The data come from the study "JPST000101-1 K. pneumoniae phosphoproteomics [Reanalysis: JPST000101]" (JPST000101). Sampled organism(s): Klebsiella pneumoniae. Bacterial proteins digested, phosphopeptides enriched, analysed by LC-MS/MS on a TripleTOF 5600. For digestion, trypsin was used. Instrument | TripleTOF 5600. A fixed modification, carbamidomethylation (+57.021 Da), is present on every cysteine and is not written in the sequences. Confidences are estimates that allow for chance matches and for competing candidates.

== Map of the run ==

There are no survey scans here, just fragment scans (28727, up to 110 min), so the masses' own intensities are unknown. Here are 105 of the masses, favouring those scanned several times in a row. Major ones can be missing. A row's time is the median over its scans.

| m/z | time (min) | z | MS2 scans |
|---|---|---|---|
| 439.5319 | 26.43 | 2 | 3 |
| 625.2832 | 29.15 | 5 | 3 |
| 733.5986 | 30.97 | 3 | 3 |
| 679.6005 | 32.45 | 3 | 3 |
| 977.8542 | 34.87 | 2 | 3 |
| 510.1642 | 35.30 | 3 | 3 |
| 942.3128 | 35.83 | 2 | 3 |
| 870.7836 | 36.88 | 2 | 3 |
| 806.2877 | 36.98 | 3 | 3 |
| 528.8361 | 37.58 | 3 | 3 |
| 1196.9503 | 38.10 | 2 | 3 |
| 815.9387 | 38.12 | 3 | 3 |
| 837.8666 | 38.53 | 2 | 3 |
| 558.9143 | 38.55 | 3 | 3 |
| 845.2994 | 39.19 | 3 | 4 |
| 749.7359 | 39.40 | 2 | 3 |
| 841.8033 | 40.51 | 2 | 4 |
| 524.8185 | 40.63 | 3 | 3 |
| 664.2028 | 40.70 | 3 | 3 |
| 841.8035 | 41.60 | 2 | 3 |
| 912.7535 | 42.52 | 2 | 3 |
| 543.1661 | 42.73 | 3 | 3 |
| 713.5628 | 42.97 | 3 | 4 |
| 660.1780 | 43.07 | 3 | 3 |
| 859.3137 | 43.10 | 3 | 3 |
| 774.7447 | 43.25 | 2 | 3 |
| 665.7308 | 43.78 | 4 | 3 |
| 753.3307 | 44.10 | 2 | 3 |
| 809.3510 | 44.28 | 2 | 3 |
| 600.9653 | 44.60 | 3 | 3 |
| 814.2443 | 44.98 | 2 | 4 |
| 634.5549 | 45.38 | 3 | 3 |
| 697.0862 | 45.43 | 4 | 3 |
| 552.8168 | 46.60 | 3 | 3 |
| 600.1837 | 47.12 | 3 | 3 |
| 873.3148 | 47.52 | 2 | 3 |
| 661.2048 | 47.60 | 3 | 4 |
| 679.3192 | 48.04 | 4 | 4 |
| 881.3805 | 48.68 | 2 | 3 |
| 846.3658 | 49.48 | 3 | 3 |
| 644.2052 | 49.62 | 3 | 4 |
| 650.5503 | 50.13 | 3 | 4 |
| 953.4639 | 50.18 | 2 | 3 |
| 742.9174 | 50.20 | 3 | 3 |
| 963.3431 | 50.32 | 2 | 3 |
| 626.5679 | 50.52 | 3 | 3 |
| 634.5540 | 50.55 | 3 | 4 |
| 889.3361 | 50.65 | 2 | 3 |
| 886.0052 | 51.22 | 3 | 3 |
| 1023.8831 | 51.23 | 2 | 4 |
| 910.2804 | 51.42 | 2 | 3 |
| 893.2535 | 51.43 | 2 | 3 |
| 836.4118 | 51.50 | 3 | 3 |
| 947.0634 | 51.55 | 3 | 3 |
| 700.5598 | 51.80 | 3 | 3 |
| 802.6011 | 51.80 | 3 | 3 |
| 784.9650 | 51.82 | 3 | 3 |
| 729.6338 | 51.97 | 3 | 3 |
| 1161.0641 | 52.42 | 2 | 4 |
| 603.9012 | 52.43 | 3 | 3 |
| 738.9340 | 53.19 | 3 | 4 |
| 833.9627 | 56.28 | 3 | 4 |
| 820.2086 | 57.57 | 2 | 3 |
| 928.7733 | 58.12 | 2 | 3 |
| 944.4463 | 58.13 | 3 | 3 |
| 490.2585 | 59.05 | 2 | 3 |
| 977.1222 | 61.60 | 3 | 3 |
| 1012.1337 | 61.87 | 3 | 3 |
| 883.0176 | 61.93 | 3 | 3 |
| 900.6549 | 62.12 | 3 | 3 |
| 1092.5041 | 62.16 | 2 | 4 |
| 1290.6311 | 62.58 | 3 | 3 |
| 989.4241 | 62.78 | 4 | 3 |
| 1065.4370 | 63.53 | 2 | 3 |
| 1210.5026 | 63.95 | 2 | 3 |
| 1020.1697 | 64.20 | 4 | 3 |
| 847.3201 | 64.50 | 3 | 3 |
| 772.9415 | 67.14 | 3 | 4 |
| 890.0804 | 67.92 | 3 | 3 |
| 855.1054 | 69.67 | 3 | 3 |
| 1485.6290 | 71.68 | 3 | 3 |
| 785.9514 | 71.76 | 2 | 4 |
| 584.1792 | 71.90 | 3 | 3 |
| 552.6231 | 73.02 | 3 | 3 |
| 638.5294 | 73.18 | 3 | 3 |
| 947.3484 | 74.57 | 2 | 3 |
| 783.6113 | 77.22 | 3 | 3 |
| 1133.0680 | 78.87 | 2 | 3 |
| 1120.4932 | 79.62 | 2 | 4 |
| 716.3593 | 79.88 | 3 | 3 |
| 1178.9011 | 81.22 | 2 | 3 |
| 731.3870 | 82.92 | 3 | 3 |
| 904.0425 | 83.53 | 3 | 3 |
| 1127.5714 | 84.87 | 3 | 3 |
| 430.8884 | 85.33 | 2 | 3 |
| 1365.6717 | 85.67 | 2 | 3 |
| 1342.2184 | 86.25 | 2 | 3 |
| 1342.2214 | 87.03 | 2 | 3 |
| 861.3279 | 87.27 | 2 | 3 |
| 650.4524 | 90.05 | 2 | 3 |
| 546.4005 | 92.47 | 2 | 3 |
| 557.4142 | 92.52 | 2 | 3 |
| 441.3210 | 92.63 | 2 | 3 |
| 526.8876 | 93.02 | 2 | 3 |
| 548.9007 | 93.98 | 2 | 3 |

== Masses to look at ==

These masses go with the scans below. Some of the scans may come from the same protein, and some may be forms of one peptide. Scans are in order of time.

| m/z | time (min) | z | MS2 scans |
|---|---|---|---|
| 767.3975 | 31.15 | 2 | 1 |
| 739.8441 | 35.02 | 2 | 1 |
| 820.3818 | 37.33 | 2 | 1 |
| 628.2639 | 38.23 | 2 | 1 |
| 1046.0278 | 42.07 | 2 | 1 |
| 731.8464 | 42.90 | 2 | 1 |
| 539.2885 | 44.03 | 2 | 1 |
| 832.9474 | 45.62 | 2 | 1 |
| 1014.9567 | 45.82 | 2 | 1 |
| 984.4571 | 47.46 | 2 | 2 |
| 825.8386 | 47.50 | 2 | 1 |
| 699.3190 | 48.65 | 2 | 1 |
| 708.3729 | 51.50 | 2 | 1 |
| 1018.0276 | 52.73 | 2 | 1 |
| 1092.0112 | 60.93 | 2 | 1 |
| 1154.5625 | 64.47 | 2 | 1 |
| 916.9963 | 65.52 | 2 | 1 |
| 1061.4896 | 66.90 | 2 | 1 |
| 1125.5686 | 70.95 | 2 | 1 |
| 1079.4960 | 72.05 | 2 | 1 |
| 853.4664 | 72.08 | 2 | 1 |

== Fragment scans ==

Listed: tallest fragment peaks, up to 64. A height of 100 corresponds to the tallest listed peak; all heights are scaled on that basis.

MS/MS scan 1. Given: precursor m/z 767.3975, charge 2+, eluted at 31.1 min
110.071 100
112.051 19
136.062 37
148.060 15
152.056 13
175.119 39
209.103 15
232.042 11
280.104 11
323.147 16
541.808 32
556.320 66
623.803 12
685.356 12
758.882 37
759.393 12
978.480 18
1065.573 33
Identified fragments:
175.119 → y_1 +R
556.320 → y_5
685.356 → y_6 +E
541.808 → y_10²⁺
323.147 → b_3 +ANH
978.480 → b_9
623.803 → b_12²⁺ +PGN
1065.573 → y_10-NH3
758.882 → prec-NH3²⁺
110.071 → immonium H
Best match: ANHEGALREPGNLR (prob. 90%)
From: (4S)-4-hydroxy-5-phosphonooxypentane-2,3-dione isomerase (lsrG, A6TEB3)

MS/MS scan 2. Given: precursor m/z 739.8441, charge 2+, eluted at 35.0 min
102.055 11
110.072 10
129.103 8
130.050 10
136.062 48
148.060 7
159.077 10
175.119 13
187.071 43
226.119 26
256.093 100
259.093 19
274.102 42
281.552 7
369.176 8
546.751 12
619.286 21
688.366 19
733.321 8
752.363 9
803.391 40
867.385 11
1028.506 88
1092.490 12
Identified fragments:
175.119 → y_1 +R
752.363 → y_6
867.385 → y_7 +D
1092.490 → y_9 +PQ
546.751 → y_9²⁺
187.071 → b_2 +DA
274.102 → b_3 +S
803.391 → y_7-CH4SO
256.093 → b_3-H2O
369.176 → b_4-H2O
159.077 → a_2
226.119 → int PQ
102.055 → immonium E
Best match: DASIPQDTVETM[Oxidation]R (prob. 99%)
From: Putative dienelactone hydrolase (ysgA, A0A377TMF6)

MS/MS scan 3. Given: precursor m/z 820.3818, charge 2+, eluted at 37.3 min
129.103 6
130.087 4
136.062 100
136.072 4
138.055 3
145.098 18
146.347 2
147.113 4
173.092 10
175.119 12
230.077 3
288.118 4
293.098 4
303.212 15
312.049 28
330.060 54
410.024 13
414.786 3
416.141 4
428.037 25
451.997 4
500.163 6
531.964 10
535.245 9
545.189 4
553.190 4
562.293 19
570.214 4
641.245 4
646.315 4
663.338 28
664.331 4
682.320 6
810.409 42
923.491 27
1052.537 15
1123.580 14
Identified fragments:
147.113 → y_1 +K
303.212 → y_2 +R
562.293 → y_5 +GSD
663.338 → y_6 +T
810.409 → y_7 +F
923.491 → y_8 +L
1052.537 → y_9 +E
1123.580 → y_10 +A
173.092 → b_2 +TA
288.118 → b_3 +D
129.103 → y_1-H2O
130.087 → y_1-NH3
646.315 → y_6-NH3
500.163 → b_5-NH3
570.214 → b_6-H2O
145.098 → a_2
230.077 → int DN
416.141 → int ADDN
Best match: TADDNAELFTGSDRK (prob. 99%)
From: a variant or close relative of Catalase-peroxidase (katG, A6T9H9)

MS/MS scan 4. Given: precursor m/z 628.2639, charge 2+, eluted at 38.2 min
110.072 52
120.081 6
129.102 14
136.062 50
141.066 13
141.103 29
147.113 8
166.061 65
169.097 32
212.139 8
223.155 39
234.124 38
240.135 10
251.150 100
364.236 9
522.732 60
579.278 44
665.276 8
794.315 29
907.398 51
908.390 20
Identified fragments: -
Best match: no peptide assigned

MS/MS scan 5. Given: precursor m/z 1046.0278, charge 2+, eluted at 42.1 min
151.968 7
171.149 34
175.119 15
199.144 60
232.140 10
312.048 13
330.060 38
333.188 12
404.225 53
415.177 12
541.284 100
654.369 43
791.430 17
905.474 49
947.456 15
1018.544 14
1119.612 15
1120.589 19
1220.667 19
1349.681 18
Identified fragments:
175.119 → y_1 +R
232.140 → y_2 +G
333.188 → y_3 +T
404.225 → y_4 +A
541.284 → y_5 +H
654.369 → y_6 +I
791.430 → y_7 +H
905.474 → y_8 +N
1018.544 → y_9 +I
1119.612 → y_10 +T
1349.681 → y_12 +ET
199.144 → b_2 +VV
171.149 → a_2
Best match: VVLEGDEETTINHIHATGR (prob. 99%)
From: Stationary-phase-induced ribosome-associated protein (sra, A0A0W8AU70)

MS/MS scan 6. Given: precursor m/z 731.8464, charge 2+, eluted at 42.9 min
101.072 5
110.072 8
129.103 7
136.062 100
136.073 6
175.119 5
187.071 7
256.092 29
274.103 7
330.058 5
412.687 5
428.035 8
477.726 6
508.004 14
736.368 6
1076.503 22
Against scan 2, this peptide measures about 16.00 Da lighter. Recurring here: that scan's b_2, b_3 and y_1. Shifted by that mass: scan 2's y_6 to 736.368, y_9 to 1076.503.
Identified fragments:
175.119 → y_1 +R
736.368 → y_6
1076.503 → y_9 +PQD
187.071 → b_2 +DA
274.103 → b_3 +S
256.092 → b_3-H2O
101.072 → immonium Q
Best match: DASIPQDTVETMR (prob. 90%)
From: Putative dienelactone hydrolase (ysgA, A0A377TMF6)

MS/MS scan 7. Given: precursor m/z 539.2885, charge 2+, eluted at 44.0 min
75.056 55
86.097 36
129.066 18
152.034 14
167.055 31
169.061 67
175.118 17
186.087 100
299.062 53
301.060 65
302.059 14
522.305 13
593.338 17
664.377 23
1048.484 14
Identified fragments:
175.118 → y_1 +R
522.305 → y_4 +ALY
593.338 → y_5 +A
664.377 → y_6 +A
186.087 → b_2 +GQ
169.061 → b_2-NH3
86.097 → immonium L/I
Best match: GQIDAAALYR (prob. 99%)
From: Histidine ammonia-lyase (hutH, A6T6L1)

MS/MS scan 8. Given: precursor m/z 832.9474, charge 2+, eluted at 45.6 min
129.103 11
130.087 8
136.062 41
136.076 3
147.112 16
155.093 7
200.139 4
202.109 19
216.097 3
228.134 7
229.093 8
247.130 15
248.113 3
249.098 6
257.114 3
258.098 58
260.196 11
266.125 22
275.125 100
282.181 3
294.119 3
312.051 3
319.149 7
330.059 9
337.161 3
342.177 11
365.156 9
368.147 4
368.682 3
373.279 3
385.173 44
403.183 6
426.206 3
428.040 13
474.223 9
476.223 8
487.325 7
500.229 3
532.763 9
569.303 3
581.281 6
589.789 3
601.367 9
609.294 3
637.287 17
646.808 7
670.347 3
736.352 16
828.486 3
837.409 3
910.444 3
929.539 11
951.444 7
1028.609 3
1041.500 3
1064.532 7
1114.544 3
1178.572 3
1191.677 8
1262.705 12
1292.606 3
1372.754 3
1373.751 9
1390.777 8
Identified fragments:
147.112 → y_1 +K
260.196 → y_2 +I
373.279 → y_3 +L
487.325 → y_4 +N
601.367 → y_5 +N
828.486 → y_7 +NL
929.539 → y_8 +T
1028.609 → y_9 +V
1191.677 → y_10 +Y
1262.705 → y_11 +A
1390.777 → y_12 +Q
275.125 → b_2 +HH
403.183 → b_3 +Q
474.223 → b_4 +A
637.287 → b_5 +Y
736.352 → b_6 +V
837.409 → b_7 +T
951.444 → b_8 +N
476.223 → b_8²⁺
1064.532 → b_9 +L
532.763 → b_9²⁺
1178.572 → b_10 +N
589.789 → b_10²⁺
1292.606 → b_11 +N
646.808 → b_11²⁺
129.103 → y_1-H2O
130.087 → y_1-NH3
1372.754 → y_12-H2O
1373.751 → y_12-NH3
257.114 → b_2-H2O
385.173 → b_3-H2O
581.281 → b_10-NH3²⁺
247.130 → a_2
200.139 → int NL-CO
216.097 → int TN
228.134 → int NL
229.093 → int NN
266.125 → int HQ
337.161 → int HQA
342.177 → int NLN
500.229 → int HQAY
136.076 → immonium Y
Best match: HHQAYVTNLNNLIK (prob. 99%)
From: Superoxide dismutase (sodB, A0A331XQB6)

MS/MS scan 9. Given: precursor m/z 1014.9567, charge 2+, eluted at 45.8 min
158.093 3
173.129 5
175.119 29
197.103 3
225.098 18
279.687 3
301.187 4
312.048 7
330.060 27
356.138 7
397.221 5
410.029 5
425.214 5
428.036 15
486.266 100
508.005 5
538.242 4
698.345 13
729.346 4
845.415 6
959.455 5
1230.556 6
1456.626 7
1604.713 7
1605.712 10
Identified fragments:
175.119 → y_1 +R
486.266 → y_4 +PVD
698.345 → y_6 +PD
845.415 → y_7 +F
959.455 → y_8 +N
1604.713 → y_14
425.214 → b_4
158.093 → y_1-NH3
1456.626 → y_13-NH3
538.242 → b_5-H2O
173.129 → a_2
397.221 → a_4
197.103 → int SH-CO
225.098 → int SH
356.138 → int SHM
1605.712 → y_14 13C
Best match: TVSHMQDEAANFPDPVDR (prob. 90%)
From: RNA polymerase-binding transcription factor DksA (dksA, A0A377TLM7)

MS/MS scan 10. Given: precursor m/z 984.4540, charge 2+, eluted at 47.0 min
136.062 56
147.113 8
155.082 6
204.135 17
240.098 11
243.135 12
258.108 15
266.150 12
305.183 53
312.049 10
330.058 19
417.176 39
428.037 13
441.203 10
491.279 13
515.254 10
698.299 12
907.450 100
Identified fragments:
147.113 → y_1 +K
204.135 → y_2 +G
305.183 → y_3 +T
491.279 → y_5 +SV
907.450 → y_9
441.203 → b_4-NH3
698.299 → b_6-NH3
155.082 → int PG
240.098 → int EQ-H2O
243.135 → int LE
258.108 → int EQ
417.176 → int PGFD
Best match: QSLEQEAM[Oxidation]QPGFDSVTGK (prob. 90%)
From: Ethanolamine utilization protein EutQ (eutQ, A0A332HSQ8)

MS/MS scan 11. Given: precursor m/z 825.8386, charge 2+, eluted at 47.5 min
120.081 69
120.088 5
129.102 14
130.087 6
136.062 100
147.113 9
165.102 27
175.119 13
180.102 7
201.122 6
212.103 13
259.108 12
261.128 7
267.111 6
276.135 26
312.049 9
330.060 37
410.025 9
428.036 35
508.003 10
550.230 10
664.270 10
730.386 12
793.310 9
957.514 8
Identified fragments:
147.113 → y_1 +K
550.230 → y_4 +CQD
664.270 → y_5 +N
793.310 → y_6 +E
276.135 → b_2 +FQ
129.102 → y_1-H2O
130.087 → y_1-NH3
259.108 → b_2-NH3
120.081 → immonium F
Best match: FQQCFFENCQDK (prob. 90%)
From: 4-deoxy-L-threo-5-hexosulose-uronate ketol-isomerase (FXN67_15490, A0A485U206)

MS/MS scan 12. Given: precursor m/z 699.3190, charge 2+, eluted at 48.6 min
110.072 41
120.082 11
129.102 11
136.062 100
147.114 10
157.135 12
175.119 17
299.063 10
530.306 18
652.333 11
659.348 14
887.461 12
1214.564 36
Identified fragments:
175.119 → y_1 +R
530.306 → y_4 +NLQ
659.348 → y_5 +E
887.461 → y_7 +DL
Best match: IS[Phospho]TEDLENLQR (prob. 55%); alternatively IST[Phospho]EDLENLQR (prob. 30%)
From: Histidine ammonia-lyase (hutH, A6T6L1)

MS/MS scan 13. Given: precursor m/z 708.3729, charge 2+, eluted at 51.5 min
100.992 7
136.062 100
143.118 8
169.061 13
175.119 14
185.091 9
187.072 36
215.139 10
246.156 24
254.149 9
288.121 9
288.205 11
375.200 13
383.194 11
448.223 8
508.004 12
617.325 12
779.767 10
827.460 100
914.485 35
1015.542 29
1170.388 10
Identified fragments:
175.119 → y_1 +R
246.156 → y_2 +A
375.200 → y_3 +E
617.325 → y_5 +LE
827.460 → y_7 +PL
914.485 → y_8 +S
1015.542 → y_9 +T
187.072 → b_2 +EG
169.061 → b_2-H2O
383.194 → b_4-H2O
185.091 → int SP
215.139 → int LT
Best match: EGLTTSPLLEEAR (prob. 99%)
From: Histidine ammonia-lyase (hutH, A6T6L1)

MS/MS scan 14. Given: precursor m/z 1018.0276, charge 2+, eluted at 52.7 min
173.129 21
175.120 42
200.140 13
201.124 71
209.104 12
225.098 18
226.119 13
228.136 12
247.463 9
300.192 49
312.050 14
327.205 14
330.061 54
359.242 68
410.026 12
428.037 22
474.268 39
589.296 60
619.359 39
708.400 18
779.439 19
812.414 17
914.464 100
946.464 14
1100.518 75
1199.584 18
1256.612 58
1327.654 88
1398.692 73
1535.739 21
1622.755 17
Identified fragments:
175.120 → y_1 +R
359.242 → y_3 +LA
474.268 → y_4 +D
589.296 → y_5 +D
914.464 → y_8 +PLD
1100.518 → y_10 +GE
1199.584 → y_11 +V
1256.612 → y_12 +G
1327.654 → y_13 +A
1398.692 → y_14 +A
1535.739 → y_15 +H
1622.755 → y_16 +S
201.124 → b_2 +SL
300.192 → b_3 +V
708.400 → b_7
779.439 → b_8 +A
619.359 → b_6-H2O
173.129 → a_2
209.104 → int HA
225.098 → int SH
228.136 → int AGV
Best match: SLVLSHAAGVGEPLDDDLAR (prob. 99%)
From: Histidine ammonia-lyase (hutH, A6T6L1)

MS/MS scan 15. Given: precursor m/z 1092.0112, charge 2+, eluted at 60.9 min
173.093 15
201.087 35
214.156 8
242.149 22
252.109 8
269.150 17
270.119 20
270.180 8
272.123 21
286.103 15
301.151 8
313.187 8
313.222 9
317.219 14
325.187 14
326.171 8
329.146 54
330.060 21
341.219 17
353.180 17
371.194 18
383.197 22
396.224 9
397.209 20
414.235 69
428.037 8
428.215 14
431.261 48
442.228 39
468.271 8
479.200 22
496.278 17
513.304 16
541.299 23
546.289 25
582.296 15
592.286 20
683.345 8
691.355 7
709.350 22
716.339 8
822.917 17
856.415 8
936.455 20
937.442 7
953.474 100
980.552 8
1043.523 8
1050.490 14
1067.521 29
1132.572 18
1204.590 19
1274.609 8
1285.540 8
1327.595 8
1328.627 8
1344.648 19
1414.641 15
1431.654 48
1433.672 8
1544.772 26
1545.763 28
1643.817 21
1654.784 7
Identified fragments:
317.219 → y_3 +GIK
431.261 → y_4 +N
546.289 → y_5 +D
709.350 → y_6 +Y
856.415 → y_7 +F
953.474 → y_8 +P
1067.521 → y_9 +N
201.087 → b_2 +AE
272.123 → b_3 +A
329.146 → b_4 +G
442.228 → b_5 +I
541.299 → b_6 +V
1327.595 → b_13
414.235 → y_4-NH3
936.455 → y_8-NH3
1050.490 → y_9-NH3
1344.648 → y_12-H3PO4
1431.654 → y_13-H3PO4
716.339 → y_13-H3PO4²⁺
1643.817 → y_15-H3PO4
1132.572 → b_12-H3PO4
1654.784 → b_16-H3PO4
173.093 → a_2
301.151 → a_4
513.304 → a_6
242.149 → int AGI
252.109 → int HN
270.180 → int GIV
341.219 → int AGIV
371.194 → int EAGI
Best match: AEAGIVISAS[Phospho]HNPFYDNGIK (prob. 80%); alternatively AEAGIVIS[Phospho]ASHNPFYDNGIK (prob. 20%)
From: Phosphoglucosamine mutase (glmM, A6TEJ5)

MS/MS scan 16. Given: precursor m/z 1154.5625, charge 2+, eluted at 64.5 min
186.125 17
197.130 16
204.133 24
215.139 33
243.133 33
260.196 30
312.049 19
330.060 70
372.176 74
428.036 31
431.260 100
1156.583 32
Identified fragments:
260.196 → y_2 +LK
1156.583 → y_10
243.133 → b_2 +LE
372.176 → b_3 +E
215.139 → a_2
Best match: LEEIQECHLVSGDFDYLLK (prob. 60%)
From: Leucine-responsive regulatory protein (lrp, P37424), if the peptide is right

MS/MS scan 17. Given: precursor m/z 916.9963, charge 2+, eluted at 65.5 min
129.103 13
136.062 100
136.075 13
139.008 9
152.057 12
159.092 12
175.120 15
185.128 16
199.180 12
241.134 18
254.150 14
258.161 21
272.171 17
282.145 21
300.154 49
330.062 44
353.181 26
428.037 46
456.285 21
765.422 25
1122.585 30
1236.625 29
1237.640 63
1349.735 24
Identified fragments:
175.120 → y_1 +R
765.422 → y_7
1122.585 → y_11
1236.625 → y_12 +N
300.154 → b_3 +EGL
282.145 → b_3-H2O
353.181 → b_4-H2O
Best match: EGLALLNGTQASTAFALR (prob. 90%)
From: Histidine ammonia-lyase (hutH, A6T6L1)

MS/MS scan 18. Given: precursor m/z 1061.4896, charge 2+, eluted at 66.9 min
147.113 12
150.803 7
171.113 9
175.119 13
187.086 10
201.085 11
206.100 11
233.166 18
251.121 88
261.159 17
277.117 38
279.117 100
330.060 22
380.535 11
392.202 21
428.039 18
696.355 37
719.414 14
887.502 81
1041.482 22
Identified fragments:
147.113 → y_1 +K
696.355 → y_6
1041.482 → y_9 +ETD
279.117 → b_2 +MF
392.202 → b_3 +I
251.121 → a_2
233.166 → int FI-CO
261.159 → int FI
277.117 → int FE
Best match: MFIFEGNEIETDSEGYLK (prob. 90%)
From: Sulfurtransferase (tusE, A0A5C2LJN3)

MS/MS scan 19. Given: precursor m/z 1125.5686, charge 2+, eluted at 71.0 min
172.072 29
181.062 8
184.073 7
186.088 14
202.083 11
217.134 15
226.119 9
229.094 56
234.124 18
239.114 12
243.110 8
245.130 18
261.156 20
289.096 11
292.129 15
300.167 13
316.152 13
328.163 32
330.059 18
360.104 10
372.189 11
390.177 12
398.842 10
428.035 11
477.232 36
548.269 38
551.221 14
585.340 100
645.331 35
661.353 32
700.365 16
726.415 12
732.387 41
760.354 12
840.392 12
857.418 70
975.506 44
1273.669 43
Identified fragments:
261.156 → y_2 +NK
477.232 → y_4 +SE
548.269 → y_5 +A
661.353 → y_6 +L
732.387 → y_7 +A
975.506 → y_10 +TAA
1273.669 → y_13 +AQV
172.072 → b_2 +NG
229.094 → b_3 +G
328.163 → b_4 +V
372.189 → y_3-H2O
300.167 → a_4
184.073 → int NS-H2O
202.083 → int NS
292.129 → int SGF
Best match: NGGVNSGFMIAQVTAAALASENK (prob. 90%)
From: Histidine ammonia-lyase (hutH, A6T6L1)

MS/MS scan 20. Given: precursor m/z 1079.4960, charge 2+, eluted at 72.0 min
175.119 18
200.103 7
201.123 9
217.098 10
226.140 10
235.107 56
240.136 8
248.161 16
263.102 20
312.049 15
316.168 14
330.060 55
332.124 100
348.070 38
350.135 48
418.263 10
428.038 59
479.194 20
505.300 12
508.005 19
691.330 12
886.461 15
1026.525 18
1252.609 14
Identified fragments:
248.161 → y_2 +TK
418.263 → y_4 +GL
505.300 → y_5 +S
886.461 → y_8 +FSF
263.102 → b_2 +DF
350.135 → b_3 +S
1026.525 → y_10-CH4SO
332.124 → b_3-H2O
479.194 → b_4-H2O
235.107 → a_2
201.123 → int IS
Best match: DFSFISQQN[Deamidated]GM[Oxidation]FSFSGLTK (prob. 75%); alternatively DFSFISQQ[Deamidated]NGM[Oxidation]FSFSGLTK (prob. 5%)
From: Aminotransferase (KPZU09_25340, A0A919LRL2), if the peptide is right

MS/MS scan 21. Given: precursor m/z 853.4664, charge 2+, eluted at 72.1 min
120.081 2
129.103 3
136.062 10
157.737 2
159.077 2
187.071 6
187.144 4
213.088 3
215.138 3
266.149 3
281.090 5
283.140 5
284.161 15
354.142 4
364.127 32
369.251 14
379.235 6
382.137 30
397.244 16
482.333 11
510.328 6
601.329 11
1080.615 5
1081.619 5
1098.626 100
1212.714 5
Identified fragments:
1098.626 → y_10
281.090 → b_2 +S[Phospho]L
382.137 → b_3 +T
1080.615 → y_10-H2O
1081.619 → y_10-NH3
284.161 → b_3-H3PO4
364.127 → b_3-H2O
397.244 → b_4-H3PO4
510.328 → b_5-H3PO4
354.142 → a_3
187.144 → int LT-CO
215.138 → int LT
283.140 → int PGQ
Best match: S[Phospho]LTLIPGQLSLSQLR (prob. 85%)
From: Histidine ammonia-lyase (hutH, A6T6L1)

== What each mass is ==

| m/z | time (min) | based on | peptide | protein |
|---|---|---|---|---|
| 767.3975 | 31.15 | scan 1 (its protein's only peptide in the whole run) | ANHEGALREPGNLR | lsrG (rests on one peptide) |
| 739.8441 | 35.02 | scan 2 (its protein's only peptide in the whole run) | DASIPQDTVETM[Oxidation]R | ysgA (rests on one peptide) |
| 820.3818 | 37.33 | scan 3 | TADDNAELFTGSDRK | a variant or close relative of katG |
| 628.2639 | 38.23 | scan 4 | not assigned | - |
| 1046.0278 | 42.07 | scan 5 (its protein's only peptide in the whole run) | VVLEGDEETTINHIHATGR | sra (rests on one peptide) |
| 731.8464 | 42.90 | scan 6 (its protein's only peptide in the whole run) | DASIPQDTVETMR | ysgA (rests on one peptide) |
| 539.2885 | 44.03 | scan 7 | GQIDAAALYR | hutH |
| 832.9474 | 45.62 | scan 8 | HHQAYVTNLNNLIK | sodB |
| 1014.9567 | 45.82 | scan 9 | TVSHMQDEAANFPDPVDR | dksA |
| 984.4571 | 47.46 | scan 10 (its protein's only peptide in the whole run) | QSLEQEAM[Oxidation]QPGFDSVTGK | eutQ (rests on one peptide) |
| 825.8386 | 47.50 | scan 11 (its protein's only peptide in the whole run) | FQQCFFENCQDK | 4-deoxy-L-threo-5-hexosulose-uronate ketol-isomerase (A0A485U206) (rests on one peptide) |
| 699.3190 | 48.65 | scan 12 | IS[Phospho]TEDLENLQR (site uncertain) | hutH |
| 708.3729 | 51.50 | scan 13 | EGLTTSPLLEEAR | hutH |
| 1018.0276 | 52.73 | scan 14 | SLVLSHAAGVGEPLDDDLAR | hutH |
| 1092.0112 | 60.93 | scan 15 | AEAGIVISAS[Phospho]HNPFYDNGIK (site uncertain) | glmM |
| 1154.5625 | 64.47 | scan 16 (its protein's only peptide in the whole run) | LEEIQECHLVSGDFDYLLK (uncertain) | lrp, if the peptide is right (rests on one peptide) |
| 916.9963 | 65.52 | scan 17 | EGLALLNGTQASTAFALR | hutH |
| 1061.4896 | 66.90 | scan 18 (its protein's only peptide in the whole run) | MFIFEGNEIETDSEGYLK | tusE (rests on one peptide) |
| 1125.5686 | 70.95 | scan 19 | NGGVNSGFMIAQVTAAALASENK | hutH |
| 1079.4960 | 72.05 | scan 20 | DFSFISQQN[Deamidated]GM[Oxidation]FSFSGLTK (uncertain) | Aminotransferase (A0A919LRL2), if the peptide is right |
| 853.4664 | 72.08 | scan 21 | S[Phospho]LTLIPGQLSLSQLR | hutH |

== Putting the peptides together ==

- Scans 7, 12, 13, 14, 17, 19 and 21: 7 peptides of Histidine ammonia-lyase (hutH, A6T6L1). These scans cover residues 3-17, 68-98, 191-208, 250-259, 376-398 and 455-467 of its 508 residues.